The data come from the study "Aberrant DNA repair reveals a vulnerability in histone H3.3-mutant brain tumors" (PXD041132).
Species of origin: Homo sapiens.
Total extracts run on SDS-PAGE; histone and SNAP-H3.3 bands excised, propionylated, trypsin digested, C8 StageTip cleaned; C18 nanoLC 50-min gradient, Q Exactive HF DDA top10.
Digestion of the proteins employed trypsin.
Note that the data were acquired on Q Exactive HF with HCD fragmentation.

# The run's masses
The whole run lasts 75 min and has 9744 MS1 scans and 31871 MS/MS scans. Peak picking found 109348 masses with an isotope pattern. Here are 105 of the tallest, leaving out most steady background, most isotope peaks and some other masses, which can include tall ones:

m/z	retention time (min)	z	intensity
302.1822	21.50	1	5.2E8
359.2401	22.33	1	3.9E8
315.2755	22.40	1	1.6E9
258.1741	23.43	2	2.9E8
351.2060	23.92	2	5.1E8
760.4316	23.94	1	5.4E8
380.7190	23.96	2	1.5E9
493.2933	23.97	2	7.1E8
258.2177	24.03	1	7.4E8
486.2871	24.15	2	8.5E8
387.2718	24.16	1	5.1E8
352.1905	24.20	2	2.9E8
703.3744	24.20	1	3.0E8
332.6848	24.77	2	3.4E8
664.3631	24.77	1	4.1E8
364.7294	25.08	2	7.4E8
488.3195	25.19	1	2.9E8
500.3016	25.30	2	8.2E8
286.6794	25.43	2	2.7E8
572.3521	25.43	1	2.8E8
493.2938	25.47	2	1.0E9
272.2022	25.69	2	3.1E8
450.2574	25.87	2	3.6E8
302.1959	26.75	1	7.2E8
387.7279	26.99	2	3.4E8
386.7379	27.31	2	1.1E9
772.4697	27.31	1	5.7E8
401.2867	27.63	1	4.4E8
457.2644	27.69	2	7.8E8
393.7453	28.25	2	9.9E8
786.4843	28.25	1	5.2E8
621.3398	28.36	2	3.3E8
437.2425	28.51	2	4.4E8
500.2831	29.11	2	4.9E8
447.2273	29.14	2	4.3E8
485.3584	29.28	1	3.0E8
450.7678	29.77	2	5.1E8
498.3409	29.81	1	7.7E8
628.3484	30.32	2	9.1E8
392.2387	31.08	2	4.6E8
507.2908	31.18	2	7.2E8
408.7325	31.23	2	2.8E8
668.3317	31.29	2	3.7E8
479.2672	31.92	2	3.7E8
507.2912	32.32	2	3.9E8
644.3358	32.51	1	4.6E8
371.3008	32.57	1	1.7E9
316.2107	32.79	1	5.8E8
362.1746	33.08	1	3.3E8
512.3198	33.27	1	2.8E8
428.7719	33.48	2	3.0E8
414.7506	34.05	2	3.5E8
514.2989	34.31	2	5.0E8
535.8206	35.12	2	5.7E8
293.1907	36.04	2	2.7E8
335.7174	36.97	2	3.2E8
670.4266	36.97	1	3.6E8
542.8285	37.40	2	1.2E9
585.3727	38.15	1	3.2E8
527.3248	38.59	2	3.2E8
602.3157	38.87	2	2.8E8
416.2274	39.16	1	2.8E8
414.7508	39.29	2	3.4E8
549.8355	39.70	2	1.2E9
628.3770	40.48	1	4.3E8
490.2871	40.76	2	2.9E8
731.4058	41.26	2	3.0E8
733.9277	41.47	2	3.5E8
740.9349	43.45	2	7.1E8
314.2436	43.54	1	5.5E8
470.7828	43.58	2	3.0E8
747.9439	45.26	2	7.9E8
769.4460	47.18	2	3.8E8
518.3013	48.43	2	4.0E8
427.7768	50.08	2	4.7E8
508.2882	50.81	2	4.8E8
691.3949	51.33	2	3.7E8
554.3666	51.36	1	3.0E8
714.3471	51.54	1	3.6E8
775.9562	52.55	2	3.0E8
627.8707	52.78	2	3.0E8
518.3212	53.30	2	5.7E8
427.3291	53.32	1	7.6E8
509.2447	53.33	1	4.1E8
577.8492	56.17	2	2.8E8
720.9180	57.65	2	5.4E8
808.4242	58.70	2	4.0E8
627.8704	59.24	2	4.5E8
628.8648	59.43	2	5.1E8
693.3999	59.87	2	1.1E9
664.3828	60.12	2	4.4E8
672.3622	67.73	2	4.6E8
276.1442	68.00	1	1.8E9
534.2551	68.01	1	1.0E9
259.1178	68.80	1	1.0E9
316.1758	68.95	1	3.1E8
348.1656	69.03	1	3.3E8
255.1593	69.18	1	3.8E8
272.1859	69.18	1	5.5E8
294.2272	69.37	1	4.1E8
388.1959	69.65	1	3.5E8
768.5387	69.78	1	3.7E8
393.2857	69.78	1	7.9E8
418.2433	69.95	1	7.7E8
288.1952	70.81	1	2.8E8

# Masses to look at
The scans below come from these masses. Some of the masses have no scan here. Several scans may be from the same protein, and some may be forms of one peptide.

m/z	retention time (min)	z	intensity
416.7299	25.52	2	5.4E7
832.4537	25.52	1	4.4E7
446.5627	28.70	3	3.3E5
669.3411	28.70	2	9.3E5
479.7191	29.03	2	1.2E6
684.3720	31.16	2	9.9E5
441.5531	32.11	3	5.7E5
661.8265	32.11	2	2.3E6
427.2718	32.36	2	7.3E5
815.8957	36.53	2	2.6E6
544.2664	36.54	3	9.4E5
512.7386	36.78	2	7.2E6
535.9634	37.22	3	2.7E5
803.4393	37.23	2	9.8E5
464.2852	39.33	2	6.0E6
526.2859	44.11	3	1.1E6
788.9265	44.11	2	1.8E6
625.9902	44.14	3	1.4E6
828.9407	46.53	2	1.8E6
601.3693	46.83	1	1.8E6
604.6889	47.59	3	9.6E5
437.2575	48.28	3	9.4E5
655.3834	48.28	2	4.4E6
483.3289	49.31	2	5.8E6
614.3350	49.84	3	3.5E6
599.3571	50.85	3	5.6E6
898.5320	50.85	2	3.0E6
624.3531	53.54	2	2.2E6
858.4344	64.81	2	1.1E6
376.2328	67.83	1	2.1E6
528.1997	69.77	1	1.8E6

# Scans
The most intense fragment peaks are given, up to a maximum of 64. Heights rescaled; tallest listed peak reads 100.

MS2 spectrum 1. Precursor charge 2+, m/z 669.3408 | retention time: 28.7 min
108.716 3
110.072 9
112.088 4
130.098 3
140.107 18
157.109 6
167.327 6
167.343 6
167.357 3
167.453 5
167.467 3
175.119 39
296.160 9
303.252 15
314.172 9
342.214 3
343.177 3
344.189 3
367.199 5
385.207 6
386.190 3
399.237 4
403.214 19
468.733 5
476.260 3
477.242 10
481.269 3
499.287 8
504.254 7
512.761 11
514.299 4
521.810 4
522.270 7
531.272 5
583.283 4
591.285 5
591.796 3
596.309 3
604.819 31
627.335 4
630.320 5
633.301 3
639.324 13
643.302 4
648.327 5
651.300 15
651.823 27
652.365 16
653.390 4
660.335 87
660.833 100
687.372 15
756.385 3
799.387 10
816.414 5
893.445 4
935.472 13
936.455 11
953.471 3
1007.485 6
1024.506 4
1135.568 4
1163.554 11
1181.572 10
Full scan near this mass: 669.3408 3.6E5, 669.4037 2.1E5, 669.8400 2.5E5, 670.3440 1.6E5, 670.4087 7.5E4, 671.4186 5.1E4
Possible sequences:
#1 EK[+56.0262]AHEGARPMR (confidence 0.90)
Protein: Coronin-1B (CORO1B, Q9BR76) (or a close relative)
Peak annotations:
- 660.83: parent-NH3++
- 660.34: parent-H2O++
- 175.12: y1
- 604.82: y10++
- 403.21: y3
- 687.37: y6
- 651.30: b5
- 935.47: b8
- 936.46: y8-NH3
- 512.76: y9++
- 1163.55: b10
- 799.39: y7-NH3
- 477.24: y8++
- 296.16: b2-H2O
- 314.17: b2
- 110.07: imm H
- 504.25: b4-H2O
- 522.27: b4
- 1007.49: y9-NH3
- 157.11: y1-H2O
- 385.21: b3
- 468.73: y8-NH3++
- 816.41: y7
- 367.20: b3-H2O
- 1024.51: y9
- 112.09: imm R-NH3
- 1135.57: a10
- 596.31: y10-NH3++
- 953.47: y8
- 633.30: b5-H2O
- 344.19: y6++
- 386.19: y3-NH3

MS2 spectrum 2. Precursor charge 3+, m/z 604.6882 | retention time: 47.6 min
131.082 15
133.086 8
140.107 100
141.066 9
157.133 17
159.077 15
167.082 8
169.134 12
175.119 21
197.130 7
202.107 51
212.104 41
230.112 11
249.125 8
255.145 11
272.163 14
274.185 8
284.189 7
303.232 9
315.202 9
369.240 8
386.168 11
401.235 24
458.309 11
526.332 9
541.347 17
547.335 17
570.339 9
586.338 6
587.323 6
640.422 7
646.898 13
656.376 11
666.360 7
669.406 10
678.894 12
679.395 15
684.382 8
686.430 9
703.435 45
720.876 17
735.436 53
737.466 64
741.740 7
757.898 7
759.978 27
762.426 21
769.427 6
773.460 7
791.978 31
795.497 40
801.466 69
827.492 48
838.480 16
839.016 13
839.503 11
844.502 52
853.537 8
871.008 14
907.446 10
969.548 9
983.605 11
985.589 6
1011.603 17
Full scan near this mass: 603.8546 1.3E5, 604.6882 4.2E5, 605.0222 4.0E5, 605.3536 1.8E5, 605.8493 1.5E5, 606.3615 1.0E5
Possible sequences:
#1 ASAILRSQK[+56.0262]PVM[+15.9949]VK[+56.0262]R (confidence 0.90)
Protein: Large ribosomal subunit protein eL28 (RPL28, P46779)
Peak annotations:
- 801.47: y6
- 737.47: y6-CH4SO
- 735.44: y11++
- 827.49: y13++
- 703.44: y11-CH4SO++
- 212.10: b3-H2O
- 795.50: y13-CH4SO++
- 791.98: y12++
- 759.98: y12-CH4SO++
- 401.24: y6++
- 175.12: y1
- 1011.60: b9
- 541.35: y4-CH4SO
- 131.08: a2
- 679.40: y10++ isotope
- 159.08: b2
- 272.16: int. SAI
- 871.01: y14++
- 839.02: y14-CH4SO++
- 646.90: y10-CH4SO++
- 678.89: y10++
- 230.11: b3
- 983.61: a9
- 458.31: y3
- 141.07: b2-H2O
- 369.24: y6-CH4SO++
- 985.59: y7

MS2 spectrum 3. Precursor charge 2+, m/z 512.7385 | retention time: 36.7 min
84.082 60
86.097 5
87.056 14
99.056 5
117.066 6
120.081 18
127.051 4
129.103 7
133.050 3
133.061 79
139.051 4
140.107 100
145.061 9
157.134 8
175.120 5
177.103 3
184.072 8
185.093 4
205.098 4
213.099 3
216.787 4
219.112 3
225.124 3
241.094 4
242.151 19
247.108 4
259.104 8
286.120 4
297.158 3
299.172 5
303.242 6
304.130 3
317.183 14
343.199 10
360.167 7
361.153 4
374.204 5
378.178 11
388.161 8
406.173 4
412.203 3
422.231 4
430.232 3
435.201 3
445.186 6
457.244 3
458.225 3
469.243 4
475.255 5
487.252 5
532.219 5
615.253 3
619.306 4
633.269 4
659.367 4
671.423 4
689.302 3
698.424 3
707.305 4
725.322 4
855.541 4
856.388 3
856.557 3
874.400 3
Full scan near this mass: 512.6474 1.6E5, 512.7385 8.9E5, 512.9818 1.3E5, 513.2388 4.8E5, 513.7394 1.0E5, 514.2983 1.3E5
Possible sequences:
#1 GSGGFGSTGK[+56.0262]N (confidence 0.90)
Protein: Deoxyuridine 5'-triphosphate nucleotidohydrolase, mitochondrial (DUT, P33316)
Peak annotations:
- 133.06: y1
- 120.08: imm F
- 317.18: y2
- 87.06: imm N
- 378.18: a5
- 343.20: int. TGK[+56.0262]
- 145.06: b2
- 259.10: b4
- 184.07: b3-H2O
- 388.16: b5-H2O
- 445.19: b6-H2O
- 117.07: a2
- 475.26: y4
- 299.17: y2-H2O
- 374.20: y3
- 532.22: b7-H2O
- 241.09: b4-H2O
- 127.05: b2-H2O
- 406.17: b5
- 619.31: y6
- 633.27: b8-H2O
- 430.23: int. STGK[+56.0262]
- 458.23: y4-NH3
- 412.20: y8++
- 457.24: y4-H2O

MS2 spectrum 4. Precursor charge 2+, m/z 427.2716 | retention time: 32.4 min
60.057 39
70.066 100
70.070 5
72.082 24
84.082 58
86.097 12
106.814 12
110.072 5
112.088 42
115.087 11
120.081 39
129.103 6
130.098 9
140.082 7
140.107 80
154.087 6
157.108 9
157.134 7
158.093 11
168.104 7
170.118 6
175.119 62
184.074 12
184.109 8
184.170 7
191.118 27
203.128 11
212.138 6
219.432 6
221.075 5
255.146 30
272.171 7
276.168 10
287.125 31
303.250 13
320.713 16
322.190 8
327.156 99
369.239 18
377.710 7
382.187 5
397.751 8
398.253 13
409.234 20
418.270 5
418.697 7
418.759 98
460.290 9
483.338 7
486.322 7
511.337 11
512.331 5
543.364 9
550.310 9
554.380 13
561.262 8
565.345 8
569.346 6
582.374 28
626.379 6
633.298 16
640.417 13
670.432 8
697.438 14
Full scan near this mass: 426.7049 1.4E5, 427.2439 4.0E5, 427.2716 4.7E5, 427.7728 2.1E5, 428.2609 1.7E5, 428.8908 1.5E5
Possible sequences:
#1 RGK[+56.0262]LAPR (confidence 0.85)
#2 something unlisted (confidence 0.15)
Protein: Glypican-1 (GPC1, P35052)
Peak annotations:
- 70.07: imm P
- 418.76: parent-NH3++
- 175.12: y1
- 112.09: imm R-NH3
- 255.15: y2-NH3
- 582.37: b5
- 320.71: y5++
- 697.44: y6
- 640.42: y5
- 398.25: b3
- 554.38: a5
- 86.10: imm L/I
- 158.09: y1-NH3
- 511.34: b4
- 157.11: y1-H2O
- 565.35: b5-NH3
- 272.17: y2
- 418.27: parent-H2O++

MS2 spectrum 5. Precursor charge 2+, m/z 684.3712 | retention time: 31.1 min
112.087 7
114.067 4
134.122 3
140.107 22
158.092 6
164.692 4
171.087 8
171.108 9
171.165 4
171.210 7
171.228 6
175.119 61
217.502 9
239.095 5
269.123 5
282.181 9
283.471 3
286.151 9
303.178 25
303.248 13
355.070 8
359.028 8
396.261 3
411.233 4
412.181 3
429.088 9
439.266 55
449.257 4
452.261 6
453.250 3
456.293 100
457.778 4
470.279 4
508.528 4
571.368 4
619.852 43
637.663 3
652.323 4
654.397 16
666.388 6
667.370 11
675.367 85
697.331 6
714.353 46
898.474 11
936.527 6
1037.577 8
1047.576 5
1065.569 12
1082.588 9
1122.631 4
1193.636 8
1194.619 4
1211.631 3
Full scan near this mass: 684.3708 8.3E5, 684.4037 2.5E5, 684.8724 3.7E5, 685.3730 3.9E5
Possible sequences:
#1 ERK[+56.0262]K[+56.0262]PGQEGAR (confidence 0.90)
Protein: Small ribosomal subunit protein uS9m (MRPS9, P82933)
Peak annotations:
- 675.37: parent-H2O++
- 175.12: y1
- 714.35: y7
- 619.85: y10++
- 303.18: y3
- 654.40: b4
- 1065.57: b8
- 898.47: y8
- 1082.59: y9
- 286.15: b2
- 282.18: int. K[+56.0262]P
- 1193.64: b10
- 1037.58: a8
- 112.09: imm R-NH3
- 158.09: y1-NH3
- 936.53: b7
- 697.33: y7-NH3
- 452.26: b3-H2O
- 269.12: b2-NH3
- 412.18: int. PGQE
- 453.25: b3-NH3

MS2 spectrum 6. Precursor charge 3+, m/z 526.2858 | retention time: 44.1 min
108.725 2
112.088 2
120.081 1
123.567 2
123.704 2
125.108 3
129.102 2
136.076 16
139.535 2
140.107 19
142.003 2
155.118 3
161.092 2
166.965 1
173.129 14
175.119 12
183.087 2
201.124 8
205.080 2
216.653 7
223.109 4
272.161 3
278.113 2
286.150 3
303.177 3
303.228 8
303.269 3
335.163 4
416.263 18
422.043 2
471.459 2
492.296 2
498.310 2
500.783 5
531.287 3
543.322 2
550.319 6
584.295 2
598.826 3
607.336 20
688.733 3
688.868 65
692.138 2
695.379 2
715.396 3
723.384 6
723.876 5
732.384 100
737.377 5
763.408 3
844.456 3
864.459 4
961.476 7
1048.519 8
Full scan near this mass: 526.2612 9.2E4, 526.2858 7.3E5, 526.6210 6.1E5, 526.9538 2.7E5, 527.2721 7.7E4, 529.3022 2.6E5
Possible sequences:
#1 LSYNVREK[+56.0262]DIQR (confidence 0.90)
Protein: Serine/arginine-rich splicing factor 6 (SRSF6, Q13247)
Peak annotations:
- 732.38: y11++
- 688.87: y10++
- 607.34: y9++
- 416.26: y3
- 136.08: imm Y
- 173.13: a2
- 175.12: y1
- 201.12: b2
- 550.32: y8++
- 723.38: y11-H2O++
- 500.78: y7++
- 723.88: y11-NH3++
- 598.83: y9-NH3++
- 844.46: y6
- 303.18: y2
- 531.29: y4
- 286.15: y2-NH3
- 278.11: int. YN
- 112.09: imm R-NH3

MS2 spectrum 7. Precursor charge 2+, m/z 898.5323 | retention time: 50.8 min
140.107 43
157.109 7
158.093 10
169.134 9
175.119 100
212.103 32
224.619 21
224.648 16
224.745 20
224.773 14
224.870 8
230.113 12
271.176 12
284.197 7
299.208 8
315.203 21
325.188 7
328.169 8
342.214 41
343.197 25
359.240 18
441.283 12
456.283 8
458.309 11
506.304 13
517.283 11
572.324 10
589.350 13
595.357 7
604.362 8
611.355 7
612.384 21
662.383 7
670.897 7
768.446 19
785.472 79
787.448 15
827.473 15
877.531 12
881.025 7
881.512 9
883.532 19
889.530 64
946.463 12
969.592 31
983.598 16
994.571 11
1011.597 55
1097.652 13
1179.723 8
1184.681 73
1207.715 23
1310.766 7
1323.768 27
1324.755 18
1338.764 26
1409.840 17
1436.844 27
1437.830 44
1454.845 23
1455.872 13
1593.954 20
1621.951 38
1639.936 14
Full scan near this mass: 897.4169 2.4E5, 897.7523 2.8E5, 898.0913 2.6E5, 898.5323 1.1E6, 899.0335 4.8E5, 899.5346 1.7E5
Relative to scan 2, this peptide measures about 15.99 Da lighter. Shared peaks include scan 2's b3, b9, y1 and y3. Moved by the same mass, divided by the ion's charge: scan 2's y6 to 785.47, y7 to 969.59, y10++ to 670.90.
Possible sequences:
#1 ASAILRSQK[+56.0262]PVMVK[+56.0262]R (confidence 0.90)
Protein: Large ribosomal subunit protein eL28 (RPL28, P46779)
Peak annotations:
- 175.12: y1
- 785.47: y6
- 1184.68: y9
- 889.53: parent-H2O++
- 1011.60: b9
- 1437.83: b13
- 342.21: y2-NH3
- 1621.95: b14
- 212.10: b3-H2O
- 969.59: y7
- 1323.77: y10-NH3
- 1436.84: y11-NH3
- 1338.76: b12
- 343.20: b4
- 1207.72: b11
- 315.20: a4
- 612.38: b6
- 1593.95: a14
- 768.45: y6-NH3
- 359.24: y2
- 1409.84: a13
- 983.60: a9
- 827.47: b8
- 506.30: b9++
- 1097.65: y8
- 589.35: y4
- 441.28: y3-NH3
- 230.11: b3
- 458.31: y3
- 994.57: b9-NH3
- 158.09: y1-NH3
- 572.32: y4-NH3
- 1179.72: a11
- 604.36: b11++
- 328.17: int. PVM
- 456.28: b5
- 284.20: int. VK[+56.0262]
- 595.36: b6-NH3
- 670.90: y10++
- 325.19: b4-H2O
- 662.38: y10-NH3++
- 157.11: y1-H2O
- 611.36: int. PVMVK[+56.0262]
- 1310.77: a12

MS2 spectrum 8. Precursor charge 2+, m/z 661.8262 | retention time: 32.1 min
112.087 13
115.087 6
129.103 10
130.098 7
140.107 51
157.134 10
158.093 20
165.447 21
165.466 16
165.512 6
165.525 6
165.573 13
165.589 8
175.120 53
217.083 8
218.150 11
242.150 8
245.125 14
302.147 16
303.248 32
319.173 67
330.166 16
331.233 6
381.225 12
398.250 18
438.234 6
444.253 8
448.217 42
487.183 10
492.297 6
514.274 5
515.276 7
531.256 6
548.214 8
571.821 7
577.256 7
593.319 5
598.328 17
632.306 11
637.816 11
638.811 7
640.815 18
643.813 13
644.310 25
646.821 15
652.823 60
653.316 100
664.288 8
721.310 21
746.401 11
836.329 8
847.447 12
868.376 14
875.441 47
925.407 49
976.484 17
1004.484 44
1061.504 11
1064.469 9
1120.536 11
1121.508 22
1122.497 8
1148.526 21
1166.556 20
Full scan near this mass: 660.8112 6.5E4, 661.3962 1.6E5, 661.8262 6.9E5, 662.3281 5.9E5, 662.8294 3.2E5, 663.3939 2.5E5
Possible sequences:
#1 K[+56.0262]GRGFGSEEGSR (confidence 0.55)
#2 [+56.0262]-KGRGFGSEEGSR (confidence 0.30)
These differ only in where the modification sits.
Protein: RNA-binding protein 8A (RBM8A, Q9Y5S9)
Peak annotations, taking the likeliest candidate:
- 653.32: parent-NH3++
- 319.17: y3
- 652.82: parent-H2O++
- 175.12: y1
- 925.41: y9
- 875.44: b8
- 1004.48: b9
- 448.22: y4
- 1121.51: y11-NH3
- 721.31: y7
- 1148.53: b11
- 158.09: y1-NH3
- 398.25: b3
- 976.48: a9
- 302.15: y3-NH3
- 868.38: y8
- 245.13: y2-NH3
- 112.09: imm R-NH3
- 381.23: b3-NH3
- 847.45: a8
- 746.40: b7
- 1061.50: b10
- 1120.54: a11
- 157.13: a1
- 1064.47: y10-NH3
- 242.15: b2
- 664.29: y6
- 217.08: int. SE
- 577.26: y5
- 531.26: b10++

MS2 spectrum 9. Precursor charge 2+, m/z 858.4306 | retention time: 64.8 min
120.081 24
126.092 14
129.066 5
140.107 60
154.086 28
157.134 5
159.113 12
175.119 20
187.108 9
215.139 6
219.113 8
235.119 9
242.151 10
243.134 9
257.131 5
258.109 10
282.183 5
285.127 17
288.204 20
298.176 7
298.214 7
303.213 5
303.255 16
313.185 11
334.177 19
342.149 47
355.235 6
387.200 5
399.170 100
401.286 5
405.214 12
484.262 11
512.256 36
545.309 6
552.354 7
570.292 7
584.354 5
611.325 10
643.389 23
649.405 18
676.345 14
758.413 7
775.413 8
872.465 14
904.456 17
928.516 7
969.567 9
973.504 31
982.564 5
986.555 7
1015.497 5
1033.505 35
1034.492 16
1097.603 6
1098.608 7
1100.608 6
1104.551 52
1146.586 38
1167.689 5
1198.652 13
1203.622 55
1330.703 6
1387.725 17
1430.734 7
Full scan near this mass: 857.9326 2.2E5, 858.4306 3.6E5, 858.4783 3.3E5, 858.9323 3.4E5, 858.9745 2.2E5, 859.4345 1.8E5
Possible sequences:
#1 AGEAGK[+56.0262]LEEVMQELR (confidence 0.90)
Protein: Coronin-1B (CORO1B, Q9BR76)
Peak annotations:
- 1146.59: y9
- 512.26: b10-NH3++
- 1033.51: y8
- 175.12: y1
- 288.20: y2
- 1387.73: y11
- 904.46: y7
- 676.35: y5
- 313.19: int. AGK[+56.0262]
- 258.11: b3
- 775.41: y6
- 570.29: b6
- 1330.70: y10
- 355.24: int. GK[+56.0262]L
- 545.31: y4
- 1015.50: y8-H2O
- 129.07: b2

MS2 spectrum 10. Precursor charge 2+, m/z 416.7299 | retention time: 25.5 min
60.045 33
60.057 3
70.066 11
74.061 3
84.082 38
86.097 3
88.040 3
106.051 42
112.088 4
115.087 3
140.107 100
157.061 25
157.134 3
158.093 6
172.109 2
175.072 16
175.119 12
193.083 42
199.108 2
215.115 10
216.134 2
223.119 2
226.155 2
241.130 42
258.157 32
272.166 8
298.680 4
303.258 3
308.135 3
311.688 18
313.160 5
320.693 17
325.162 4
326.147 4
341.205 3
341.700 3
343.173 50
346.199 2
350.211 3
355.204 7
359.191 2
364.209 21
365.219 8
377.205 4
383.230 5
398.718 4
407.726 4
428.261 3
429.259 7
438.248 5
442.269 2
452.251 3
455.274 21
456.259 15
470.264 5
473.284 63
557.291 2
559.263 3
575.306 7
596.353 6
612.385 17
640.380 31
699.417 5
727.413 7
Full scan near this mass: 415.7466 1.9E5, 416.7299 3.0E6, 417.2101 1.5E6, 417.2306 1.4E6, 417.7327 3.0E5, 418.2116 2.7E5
Possible sequences:
#1 TRPTK[+56.0262]SS (confidence 0.90)
Protein: Large ribosomal subunit protein eL28 (RPL28, P46779)
Peak annotations:
- 193.08: y2
- 106.05: y1
- 241.13: b2-NH3
- 60.05: imm S
- 258.16: b2
- 640.38: b5
- 364.21: b6++
- 311.69: b5-H2O++
- 320.69: b5++
- 612.39: a5
- 175.07: y2-H2O
- 456.26: b4
- 70.07: imm P
- 365.22: int. PTK[+56.0262]-H2O
- 575.31: y5
- 727.41: b6
- 470.26: int. PTK[+56.0262]S
- 383.23: int. PTK[+56.0262]
- 438.25: b4-H2O
- 699.42: a6
- 377.21: y3
- 407.73: parent-H2O++
- 112.09: imm R-NH3
- 88.04: y1-H2O
- 74.06: a1
- 428.26: a4
- 199.11: int. PT
- 557.29: y5-H2O
- 359.19: y3-H2O

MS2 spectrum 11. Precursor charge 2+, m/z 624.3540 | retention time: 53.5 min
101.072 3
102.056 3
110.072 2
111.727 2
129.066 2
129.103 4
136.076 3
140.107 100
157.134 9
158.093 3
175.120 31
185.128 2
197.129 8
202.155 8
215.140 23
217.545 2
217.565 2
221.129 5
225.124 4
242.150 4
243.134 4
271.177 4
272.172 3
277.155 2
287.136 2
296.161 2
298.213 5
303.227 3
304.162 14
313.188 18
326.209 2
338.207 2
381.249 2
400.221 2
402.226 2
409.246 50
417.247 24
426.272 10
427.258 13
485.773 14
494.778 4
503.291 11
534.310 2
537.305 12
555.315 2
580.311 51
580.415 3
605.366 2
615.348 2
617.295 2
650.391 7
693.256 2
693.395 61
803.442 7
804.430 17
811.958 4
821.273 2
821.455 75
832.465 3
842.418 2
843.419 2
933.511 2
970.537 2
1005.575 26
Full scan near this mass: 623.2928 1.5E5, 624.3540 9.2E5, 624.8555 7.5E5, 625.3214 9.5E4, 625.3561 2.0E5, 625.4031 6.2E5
Possible sequences:
#1 ELK[+56.0262]QLYLER (confidence 0.90)
Protein: Actin-related protein 2 (ACTR2, P61160)
Peak annotations:
- 821.46: y6
- 693.40: y5
- 580.31: y4
- 409.25: b3-H2O
- 175.12: y1
- 1005.58: y7
- 417.25: y3
- 215.14: a2
- 313.19: int. K[+56.0262]Q
- 804.43: y6-NH3
- 304.16: y2
- 427.26: b3
- 503.29: y7++
- 426.27: int. LK[+56.0262]Q
- 803.44: y6-H2O
- 650.39: b5-H2O
- 298.21: int. LK[+56.0262]
- 225.12: b2-H2O
- 243.13: b2
- 242.15: int. QL
- 494.78: y7-NH3++
- 102.06: a1
- 101.07: imm Q
- 136.08: imm Y
- 158.09: y1-NH3
- 277.16: int. LY
- 400.22: y3-NH3
- 555.32: b4
- 287.14: y2-NH3
- 615.35: parent-H2O++
- 402.23: y6-H2O++

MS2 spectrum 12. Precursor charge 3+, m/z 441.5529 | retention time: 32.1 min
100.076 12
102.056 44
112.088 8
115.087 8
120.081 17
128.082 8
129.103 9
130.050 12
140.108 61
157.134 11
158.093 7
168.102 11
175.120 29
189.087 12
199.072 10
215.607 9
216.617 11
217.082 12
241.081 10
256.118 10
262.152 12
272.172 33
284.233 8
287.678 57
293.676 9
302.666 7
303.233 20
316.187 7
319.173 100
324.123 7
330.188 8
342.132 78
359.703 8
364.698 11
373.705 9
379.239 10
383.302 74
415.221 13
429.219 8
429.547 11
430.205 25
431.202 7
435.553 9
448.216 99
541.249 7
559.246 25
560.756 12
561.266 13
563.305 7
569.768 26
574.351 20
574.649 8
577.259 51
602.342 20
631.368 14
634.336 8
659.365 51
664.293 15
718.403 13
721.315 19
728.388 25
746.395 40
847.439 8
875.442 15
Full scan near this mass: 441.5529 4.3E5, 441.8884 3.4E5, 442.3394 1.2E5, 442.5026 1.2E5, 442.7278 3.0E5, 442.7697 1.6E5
Possible sequences:
#1 K[+56.0262]GRGFGSEEGSR (confidence 0.85)
#2 something unlisted (confidence 0.15)
Protein: RNA-binding protein 8A (RBM8A, Q9Y5S9)
Peak annotations:
- 319.17: y3
- 448.22: y4
- 659.37: b6
- 577.26: y5
- 102.06: imm E
- 746.40: b7
- 175.12: y1
- 569.77: y11++
- 559.25: y5-H2O
- 728.39: b7-H2O
- 430.21: y4-H2O
- 574.35: a5
- 602.34: b5
- 721.32: y7
- 120.08: imm F
- 664.29: y6
- 875.44: b8
- 631.37: a6
- 718.40: a7
- 560.76: y11-H2O++
- 262.15: y2
- 189.09: int. SE-CO
- 217.08: int. SE
- 157.13: a1
- 364.70: b7-H2O++
- 199.07: int. SE-H2O
- 215.61: y4-H2O++
- 435.55: parent-H2O+++
- 373.71: b7++
- 112.09: imm R-NH3
- 429.22: b8-H2O++
- 330.19: b6++
- 158.09: y1-NH3

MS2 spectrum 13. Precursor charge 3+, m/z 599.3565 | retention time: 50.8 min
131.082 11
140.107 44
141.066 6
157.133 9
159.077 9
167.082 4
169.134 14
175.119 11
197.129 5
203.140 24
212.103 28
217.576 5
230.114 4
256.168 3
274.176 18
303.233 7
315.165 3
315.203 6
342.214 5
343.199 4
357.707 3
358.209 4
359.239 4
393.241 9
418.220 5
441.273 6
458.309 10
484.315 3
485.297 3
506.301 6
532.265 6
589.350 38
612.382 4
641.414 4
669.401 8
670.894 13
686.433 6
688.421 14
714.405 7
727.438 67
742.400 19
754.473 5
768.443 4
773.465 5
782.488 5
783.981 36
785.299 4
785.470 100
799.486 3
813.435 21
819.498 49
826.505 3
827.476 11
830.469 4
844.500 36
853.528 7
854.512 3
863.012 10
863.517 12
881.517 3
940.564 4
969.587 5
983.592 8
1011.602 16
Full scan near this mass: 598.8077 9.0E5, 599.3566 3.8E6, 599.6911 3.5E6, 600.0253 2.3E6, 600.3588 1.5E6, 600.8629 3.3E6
Same neutral mass as scan 7, at another charge and at about the same time. Recurring here: scan 7's b9++, y1, y2, y3, y4, y6, y7 and y10++.
Possible sequences:
#1 ASAILRSQK[+56.0262]PVMVK[+56.0262]R (confidence 0.90)
Protein: Large ribosomal subunit protein eL28 (RPL28, P46779)
Peak annotations:
- 785.47: y6
- 727.44: y11++
- 819.50: y13++
- 589.35: y4
- 783.98: y12++
- 212.10: b3-H2O
- 1011.60: b9
- 688.42: y5
- 169.13: int. PV-CO
- 670.89: y10++
- 863.52: y14++ isotope
- 827.48: b8
- 175.12: y1
- 131.08: a2
- 458.31: y3
- 863.01: y14++
- 159.08: b2
- 393.24: y6++
- 315.20: a4
- 506.30: b9++
- 141.07: b2-H2O
- 969.59: y7
- 342.21: y2-NH3
- 197.13: int. PV
- 230.11: b3
- 359.24: y2
- 612.38: b6
- 768.44: y6-NH3
- 343.20: b4
- 485.30: y7++
- 854.51: y14-NH3++

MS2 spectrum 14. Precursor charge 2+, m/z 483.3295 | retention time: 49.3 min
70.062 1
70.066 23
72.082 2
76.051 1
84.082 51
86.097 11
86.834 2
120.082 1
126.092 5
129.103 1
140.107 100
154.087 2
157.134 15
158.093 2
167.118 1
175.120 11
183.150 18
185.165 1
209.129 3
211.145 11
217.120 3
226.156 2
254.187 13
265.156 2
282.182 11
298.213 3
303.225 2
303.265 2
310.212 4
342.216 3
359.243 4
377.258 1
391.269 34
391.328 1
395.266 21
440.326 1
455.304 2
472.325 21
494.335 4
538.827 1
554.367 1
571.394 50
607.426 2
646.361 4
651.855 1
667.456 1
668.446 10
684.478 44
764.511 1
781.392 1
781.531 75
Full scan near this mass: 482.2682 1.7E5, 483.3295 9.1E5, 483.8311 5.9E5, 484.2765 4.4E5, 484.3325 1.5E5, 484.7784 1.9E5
Possible sequences:
#1 K[+56.0262]PIVLK[+56.0262]R (confidence 0.50)
#2 [+56.0262]-KPIVLK[+56.0262]R (confidence 0.40)
These differ only in where the modification sits.
Protein: Sororin (CDCA5, Q96FF9)
Peak annotations, taking the likeliest candidate:
- 781.53: y6
- 571.39: y4
- 684.48: y5
- 391.27: y6++
- 70.07: imm P
- 472.33: y3
- 395.27: b3
- 183.15: int. PI-CO
- 157.13: a1
- 254.19: a2
- 282.18: b2
- 175.12: y1
- 211.15: int. PI
- 86.10: imm L/I
- 359.24: y2
- 310.21: int. PIV
- 494.34: b4
- 298.21: int. LK[+56.0262]
- 342.22: y2-NH3
- 72.08: imm V
- 265.16: b2-NH3
- 158.09: y1-NH3
- 764.51: y6-NH3
- 377.26: b3-H2O
- 667.46: y5-NH3
- 554.37: y4-NH3

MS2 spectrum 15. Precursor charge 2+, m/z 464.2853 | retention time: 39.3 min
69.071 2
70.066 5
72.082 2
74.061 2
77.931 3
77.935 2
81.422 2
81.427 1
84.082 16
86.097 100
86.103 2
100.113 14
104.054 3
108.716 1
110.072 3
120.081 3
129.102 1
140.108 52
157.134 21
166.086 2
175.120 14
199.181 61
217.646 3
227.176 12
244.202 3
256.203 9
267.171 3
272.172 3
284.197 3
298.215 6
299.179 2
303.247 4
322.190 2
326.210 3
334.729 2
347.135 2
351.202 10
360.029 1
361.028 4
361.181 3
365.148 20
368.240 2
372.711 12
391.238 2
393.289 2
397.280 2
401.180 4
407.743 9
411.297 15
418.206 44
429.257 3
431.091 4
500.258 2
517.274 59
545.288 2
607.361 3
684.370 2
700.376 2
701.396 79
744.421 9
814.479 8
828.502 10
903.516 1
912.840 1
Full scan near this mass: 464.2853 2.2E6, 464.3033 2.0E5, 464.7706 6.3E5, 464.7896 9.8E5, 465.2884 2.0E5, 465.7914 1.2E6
Possible sequences:
#1 IIK[+56.0262]VGGER (confidence 0.90)
Protein: Actin-related protein 2 (ACTR2, P61160)
Peak annotations:
- 86.10: imm L/I
- 701.40: y6
- 199.18: a2
- 517.27: y5
- 418.21: y4
- 411.30: b3
- 175.12: y1
- 227.18: b2
- 351.20: y6++
- 407.74: y7++
- 814.48: y7
- 298.22: int. IK[+56.0262]
- 401.18: y4-NH3
- 284.20: b5++
- 361.18: y3
- 684.37: y6-NH3
- 72.08: imm V
- 393.29: b3-H2O
- 397.28: int. IK[+56.0262]V

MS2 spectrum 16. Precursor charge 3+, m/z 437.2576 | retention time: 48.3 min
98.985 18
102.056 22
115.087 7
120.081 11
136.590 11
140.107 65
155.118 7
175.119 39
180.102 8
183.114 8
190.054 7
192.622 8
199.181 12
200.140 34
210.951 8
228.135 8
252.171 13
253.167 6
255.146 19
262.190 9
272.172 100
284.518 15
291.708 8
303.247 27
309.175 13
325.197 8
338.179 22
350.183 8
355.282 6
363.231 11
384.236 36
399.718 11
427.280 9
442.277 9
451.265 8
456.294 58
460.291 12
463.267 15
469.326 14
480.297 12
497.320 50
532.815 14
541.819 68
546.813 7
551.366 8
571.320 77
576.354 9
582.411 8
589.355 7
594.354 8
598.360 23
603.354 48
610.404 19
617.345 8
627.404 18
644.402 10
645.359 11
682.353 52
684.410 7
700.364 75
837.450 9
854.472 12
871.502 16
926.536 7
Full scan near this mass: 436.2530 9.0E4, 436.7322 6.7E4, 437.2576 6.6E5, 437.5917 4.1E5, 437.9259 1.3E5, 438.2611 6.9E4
Possible sequences:
#1 NIRLIEDK[+56.0262]PR (confidence 0.90)
Protein: Serine/arginine-rich splicing factor 6 (SRSF6, Q13247)
Peak annotations:
- 272.17: y2
- 571.32: y4
- 700.36: y5
- 541.82: y8++
- 456.29: y3
- 682.35: y5-H2O
- 497.32: b4
- 175.12: y1
- 384.24: b3
- 200.14: a2
- 598.36: y9++
- 102.06: imm E
- 610.40: b5
- 255.15: y2-NH3
- 532.82: y8-H2O++
- 469.33: a4
- 854.47: b7
- 480.30: b4-NH3
- 136.59: y2++
- 837.45: b7-NH3
- 582.41: a5
- 228.14: b2
- 192.62: b3++
- 589.36: y9-H2O++
- 926.54: y7

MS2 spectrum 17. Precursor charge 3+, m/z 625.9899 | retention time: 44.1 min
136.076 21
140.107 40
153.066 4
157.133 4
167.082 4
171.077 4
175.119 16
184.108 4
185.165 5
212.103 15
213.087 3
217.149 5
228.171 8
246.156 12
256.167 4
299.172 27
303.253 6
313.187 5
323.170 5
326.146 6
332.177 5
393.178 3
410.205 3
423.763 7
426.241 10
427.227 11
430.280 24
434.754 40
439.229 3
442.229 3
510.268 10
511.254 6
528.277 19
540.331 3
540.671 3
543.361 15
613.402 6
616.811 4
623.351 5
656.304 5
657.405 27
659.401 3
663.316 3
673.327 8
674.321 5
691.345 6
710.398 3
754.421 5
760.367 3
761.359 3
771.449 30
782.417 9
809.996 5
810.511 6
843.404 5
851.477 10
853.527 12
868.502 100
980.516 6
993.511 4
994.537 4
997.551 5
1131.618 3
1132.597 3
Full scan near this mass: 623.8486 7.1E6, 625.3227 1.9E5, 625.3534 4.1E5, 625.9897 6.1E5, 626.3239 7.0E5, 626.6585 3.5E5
Possible sequences:
#1 NK[+56.0262]QTYSTEPNNLK[+56.0262]AR (confidence 0.90)
Protein: Large ribosomal subunit protein eL28 (RPL28, P46779)
Peak annotations:
- 868.50: y7
- 434.75: y7++
- 771.45: y6
- 657.41: y5
- 299.17: b2
- 430.28: y3
- 136.08: imm Y
- 528.28: b4
- 175.12: y1
- 543.36: y4
- 212.10: int. PN
- 246.16: y2
- 427.23: b3
- 851.48: y7-NH3
- 510.27: b4-H2O
- 426.24: y7-NH3++
- 673.33: b5-H2O
- 228.17: int. K[+56.0262]A-CO
- 511.25: b4-NH3
- 980.52: y8-NH3
- 326.15: int. PNN
- 691.35: b5
- 754.42: y6-NH3
- 997.55: y8
- 674.32: b5-NH3
- 623.35: int. PNNLK[+56.0262]
- 313.19: int. K[+56.0262]Q
- 256.17: int. K[+56.0262]A
- 184.11: int. PN-CO
- 760.37: b6-H2O
- 393.18: int. QTY
- 410.21: b3-NH3
- 439.23: int. PNNL

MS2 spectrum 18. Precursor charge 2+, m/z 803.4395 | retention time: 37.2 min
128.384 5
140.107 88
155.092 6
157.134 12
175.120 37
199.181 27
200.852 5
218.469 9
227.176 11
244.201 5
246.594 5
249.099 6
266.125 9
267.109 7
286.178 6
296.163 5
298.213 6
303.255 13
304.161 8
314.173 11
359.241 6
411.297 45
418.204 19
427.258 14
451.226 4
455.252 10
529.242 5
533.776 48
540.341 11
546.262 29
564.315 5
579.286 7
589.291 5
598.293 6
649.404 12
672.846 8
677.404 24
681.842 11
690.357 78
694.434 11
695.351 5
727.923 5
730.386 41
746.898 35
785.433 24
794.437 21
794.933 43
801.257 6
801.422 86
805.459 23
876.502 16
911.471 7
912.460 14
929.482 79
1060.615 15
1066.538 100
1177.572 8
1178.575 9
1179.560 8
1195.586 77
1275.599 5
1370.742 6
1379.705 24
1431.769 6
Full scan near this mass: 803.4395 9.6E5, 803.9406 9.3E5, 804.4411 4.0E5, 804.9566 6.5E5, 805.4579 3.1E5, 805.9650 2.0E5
Possible sequences:
#1 LLK[+56.0262]EHQAK[+56.0262]QNER (confidence 0.90)
Protein: Biogenesis of lysosome-related organelles complex 1 subunit 1 (BLOC1S1, P78537)
Peak annotations:
- 1066.54: y8
- 801.42: y6
- 929.48: y7
- 690.36: y10++
- 1195.59: y9
- 533.78: y8++
- 411.30: b3
- 794.93: parent-NH3++
- 730.39: y5
- 175.12: y1
- 746.90: y11++
- 546.26: y4
- 199.18: a2
- 677.40: b5
- 1379.71: y10
- 805.46: b6
- 794.44: parent-H2O++
- 418.20: y3
- 876.50: b7
- 1060.62: b8
- 912.46: y7-NH3
- 427.26: int. LK[+56.0262]E
- 649.40: a5
- 681.84: y10-NH3++
- 227.18: b2
- 314.17: int. K[+56.0262]E
- 540.34: b4
- 1178.58: y9-H2O isotope
- 266.13: int. HQ
- 1177.57: y9-H2O
- 304.16: y2
- 267.11: int. EH
- 911.47: y7-H2O
- 579.29: int. K[+56.0262]EHQ
- 249.10: int. EH-H2O
- 1431.77: b11
- 286.18: int. K[+56.0262]E-CO
- 298.21: int. LK[+56.0262]
- 598.29: y9++
- 296.16: int. K[+56.0262]E-H2O
- 564.32: int. LK[+56.0262]EH
- 589.29: y9-H2O++
- 529.24: y4-NH3

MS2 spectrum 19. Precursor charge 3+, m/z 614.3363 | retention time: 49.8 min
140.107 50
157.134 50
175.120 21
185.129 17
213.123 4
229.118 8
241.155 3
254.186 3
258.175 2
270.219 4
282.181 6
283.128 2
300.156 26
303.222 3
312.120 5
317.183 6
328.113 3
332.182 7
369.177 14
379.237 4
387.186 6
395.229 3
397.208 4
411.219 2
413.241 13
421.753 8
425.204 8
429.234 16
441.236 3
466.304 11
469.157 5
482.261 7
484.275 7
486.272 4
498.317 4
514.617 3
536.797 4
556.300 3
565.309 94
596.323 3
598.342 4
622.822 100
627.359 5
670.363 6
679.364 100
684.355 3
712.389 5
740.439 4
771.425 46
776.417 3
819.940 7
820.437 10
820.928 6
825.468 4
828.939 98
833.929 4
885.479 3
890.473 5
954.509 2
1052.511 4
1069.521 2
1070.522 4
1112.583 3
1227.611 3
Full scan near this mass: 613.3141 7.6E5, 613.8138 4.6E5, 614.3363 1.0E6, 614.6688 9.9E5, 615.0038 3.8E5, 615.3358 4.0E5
Possible sequences:
#1 ALDK[+56.0262]LDGTEINGRNIR (confidence 0.90)
Protein: Serine/arginine-rich splicing factor 6 (SRSF6, Q13247)
Peak annotations:
- 679.36: y12++
- 622.82: y11++
- 828.94: y14++
- 565.31: y10++
- 157.13: a2
- 771.43: y13++
- 300.16: b3
- 175.12: y1
- 185.13: b2
- 413.24: y7-NH3++
- 820.44: y14-H2O++ isotope
- 421.75: y7++
- 229.12: int. LD
- 819.94: y14-H2O++
- 484.28: b4
- 670.36: y12-H2O++
- 387.19: int. LDGT
- 712.39: b6
- 598.34: y5-NH3
- 825.47: y7-NH3
- 486.27: y8++
- 536.80: y9++
- 885.48: y15++
- 514.62: y13+++
- 556.30: y10-H2O++
- 1112.58: b10
- 1227.61: y11-NH3
- 954.51: y8-NH3

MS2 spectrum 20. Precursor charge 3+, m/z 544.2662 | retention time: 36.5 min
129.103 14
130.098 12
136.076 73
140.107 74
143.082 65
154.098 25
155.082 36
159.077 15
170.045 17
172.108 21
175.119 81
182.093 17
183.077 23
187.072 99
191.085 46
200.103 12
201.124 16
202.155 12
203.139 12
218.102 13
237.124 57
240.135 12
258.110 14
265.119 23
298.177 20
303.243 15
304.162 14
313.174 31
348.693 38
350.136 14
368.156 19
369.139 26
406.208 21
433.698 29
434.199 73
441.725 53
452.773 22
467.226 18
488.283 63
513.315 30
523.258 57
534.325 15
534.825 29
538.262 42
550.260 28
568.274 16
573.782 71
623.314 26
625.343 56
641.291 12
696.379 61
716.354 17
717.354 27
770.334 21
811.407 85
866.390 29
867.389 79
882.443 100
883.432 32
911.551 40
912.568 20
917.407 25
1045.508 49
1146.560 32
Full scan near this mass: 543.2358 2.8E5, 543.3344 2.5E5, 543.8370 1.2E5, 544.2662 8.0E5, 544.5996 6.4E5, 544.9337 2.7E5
Possible sequences:
#1 QAGEVTYADAHK[+56.0262]ER (confidence 0.90)
Protein: Serine/arginine-rich splicing factor 6 (SRSF6, Q13247)
Peak annotations:
- 882.44: y7
- 187.07: int. GE
- 811.41: y6
- 175.12: y1
- 136.08: imm Y
- 573.78: y9++
- 488.28: y3
- 696.38: y5
- 237.12: int. TY-CO
- 523.26: y8++
- 625.34: y4
- 441.73: y7++
- 1045.51: y8
- 538.26: parent-H2O+++
- 348.69: y5++
- 1146.56: y9
- 313.17: y4++
- 369.14: b4-NH3
- 623.31: y10++
- 917.41: b9-H2O
- 183.08: b2-NH3
- 265.12: int. TY
- 172.11: a2
- 406.21: y6++
- 368.16: b4-H2O
- 467.23: b5-H2O
- 182.09: b2-H2O
- 716.35: y12++
- 568.27: b6-H2O
- 201.12: int. VT
- 159.08: int. GE-CO
- 304.16: y2
- 350.14: int. YAD
- 258.11: int. AGE
- 200.10: b2

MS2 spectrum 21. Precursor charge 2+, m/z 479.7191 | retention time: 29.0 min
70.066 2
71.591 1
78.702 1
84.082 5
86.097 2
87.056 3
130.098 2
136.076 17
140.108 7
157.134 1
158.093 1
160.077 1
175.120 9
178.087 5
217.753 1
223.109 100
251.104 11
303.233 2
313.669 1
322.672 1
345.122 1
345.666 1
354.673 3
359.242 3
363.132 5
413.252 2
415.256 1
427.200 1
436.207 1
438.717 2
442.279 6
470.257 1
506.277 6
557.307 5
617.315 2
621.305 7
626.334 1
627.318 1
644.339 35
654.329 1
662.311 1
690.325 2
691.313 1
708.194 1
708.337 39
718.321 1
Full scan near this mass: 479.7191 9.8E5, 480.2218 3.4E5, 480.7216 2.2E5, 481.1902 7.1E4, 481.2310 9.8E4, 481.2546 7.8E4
Possible sequences:
#1 SYSDM[+15.9949]K[+56.0262]R (confidence 0.90)
Protein: Serine/arginine-rich splicing factor 6 (SRSF6, Q13247) (or a close relative)
Peak annotations:
- 223.11: a2
- 708.34: y5
- 644.34: y5-CH4SO
- 136.08: imm Y
- 251.10: b2
- 175.12: y1
- 621.31: y4
- 442.28: y3-CH4SO
- 506.28: y3
- 557.31: y4-CH4SO
- 359.24: y2
- 354.67: y5++
- 690.33: y5-H2O
- 322.67: y5-CH4SO++
- 436.21: y6++
- 158.09: y1-NH3
- 345.67: y5-H2O++
- 691.31: y5-NH3
- 427.20: y6-H2O++

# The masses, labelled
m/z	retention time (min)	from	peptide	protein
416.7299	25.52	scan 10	TRPTK[+56.0262]SS	RPL28
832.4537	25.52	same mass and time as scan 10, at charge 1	TRPTK[+56.0262]SS	RPL28
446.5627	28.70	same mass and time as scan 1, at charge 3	EK[+56.0262]AHEGARPMR	CORO1B (or a close relative)
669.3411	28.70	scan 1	EK[+56.0262]AHEGARPMR	CORO1B (or a close relative)
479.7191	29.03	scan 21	SYSDM[+15.9949]K[+56.0262]R	SRSF6 (or a close relative)
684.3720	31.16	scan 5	ERK[+56.0262]K[+56.0262]PGQEGAR	MRPS9
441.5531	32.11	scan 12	K[+56.0262]GRGFGSEEGSR	RBM8A
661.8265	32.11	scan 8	K[+56.0262]GRGFGSEEGSR (site uncertain)	RBM8A
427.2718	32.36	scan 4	RGK[+56.0262]LAPR	GPC1
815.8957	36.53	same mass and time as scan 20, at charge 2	QAGEVTYADAHK[+56.0262]ER	SRSF6
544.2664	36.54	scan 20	QAGEVTYADAHK[+56.0262]ER	SRSF6
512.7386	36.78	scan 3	GSGGFGSTGK[+56.0262]N	DUT
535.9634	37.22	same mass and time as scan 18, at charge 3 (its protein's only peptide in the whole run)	LLK[+56.0262]EHQAK[+56.0262]QNER	BLOC1S1 (rests on one peptide)
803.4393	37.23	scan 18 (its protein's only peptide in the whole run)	LLK[+56.0262]EHQAK[+56.0262]QNER	BLOC1S1 (rests on one peptide)
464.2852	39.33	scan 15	IIK[+56.0262]VGGER	ACTR2
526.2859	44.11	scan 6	LSYNVREK[+56.0262]DIQR	SRSF6
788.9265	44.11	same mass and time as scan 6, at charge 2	LSYNVREK[+56.0262]DIQR	SRSF6
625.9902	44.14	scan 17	NK[+56.0262]QTYSTEPNNLK[+56.0262]AR	RPL28
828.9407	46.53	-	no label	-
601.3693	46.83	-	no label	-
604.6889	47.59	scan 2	ASAILRSQK[+56.0262]PVM[+15.9949]VK[+56.0262]R	RPL28
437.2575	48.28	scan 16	NIRLIEDK[+56.0262]PR	SRSF6
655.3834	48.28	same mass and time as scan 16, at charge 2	NIRLIEDK[+56.0262]PR	SRSF6
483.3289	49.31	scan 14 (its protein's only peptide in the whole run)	K[+56.0262]PIVLK[+56.0262]R (site uncertain)	CDCA5 (rests on one peptide)
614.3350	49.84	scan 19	ALDK[+56.0262]LDGTEINGRNIR	SRSF6
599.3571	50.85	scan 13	ASAILRSQK[+56.0262]PVMVK[+56.0262]R	RPL28
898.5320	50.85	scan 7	ASAILRSQK[+56.0262]PVMVK[+56.0262]R	RPL28
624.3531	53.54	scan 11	ELK[+56.0262]QLYLER	ACTR2
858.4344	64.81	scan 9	AGEAGK[+56.0262]LEEVMQELR	CORO1B
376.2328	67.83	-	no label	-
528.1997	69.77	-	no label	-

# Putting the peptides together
- Scans 1 and 9: 2 peptides of Coronin-1B (CORO1B, Q9BR76). These scans cover residues 215-225 and 447-461 of its 489 residues. 1 of the peptides could also come from a close relative.
- Scans 2, 7, 10, 13 and 17: 3 peptides of Large ribosomal subunit protein eL28 (RPL28, P46779). These scans cover residues 21-35, 114-128 and 131-137 of its 137 residues.
- Scans 6, 16, 19, 20 and 21: 5 peptides of Serine/arginine-rich splicing factor 6 (SRSF6, Q13247). These scans cover residues 9-20, 132-145 and 155-184 of its 344 residues. 1 of the peptides could also come from a close relative.
- Scans 11 and 15: 2 peptides of Actin-related protein 2 (ACTR2, P61160). These scans cover residues 251-258 and 320-328 of its 394 residues.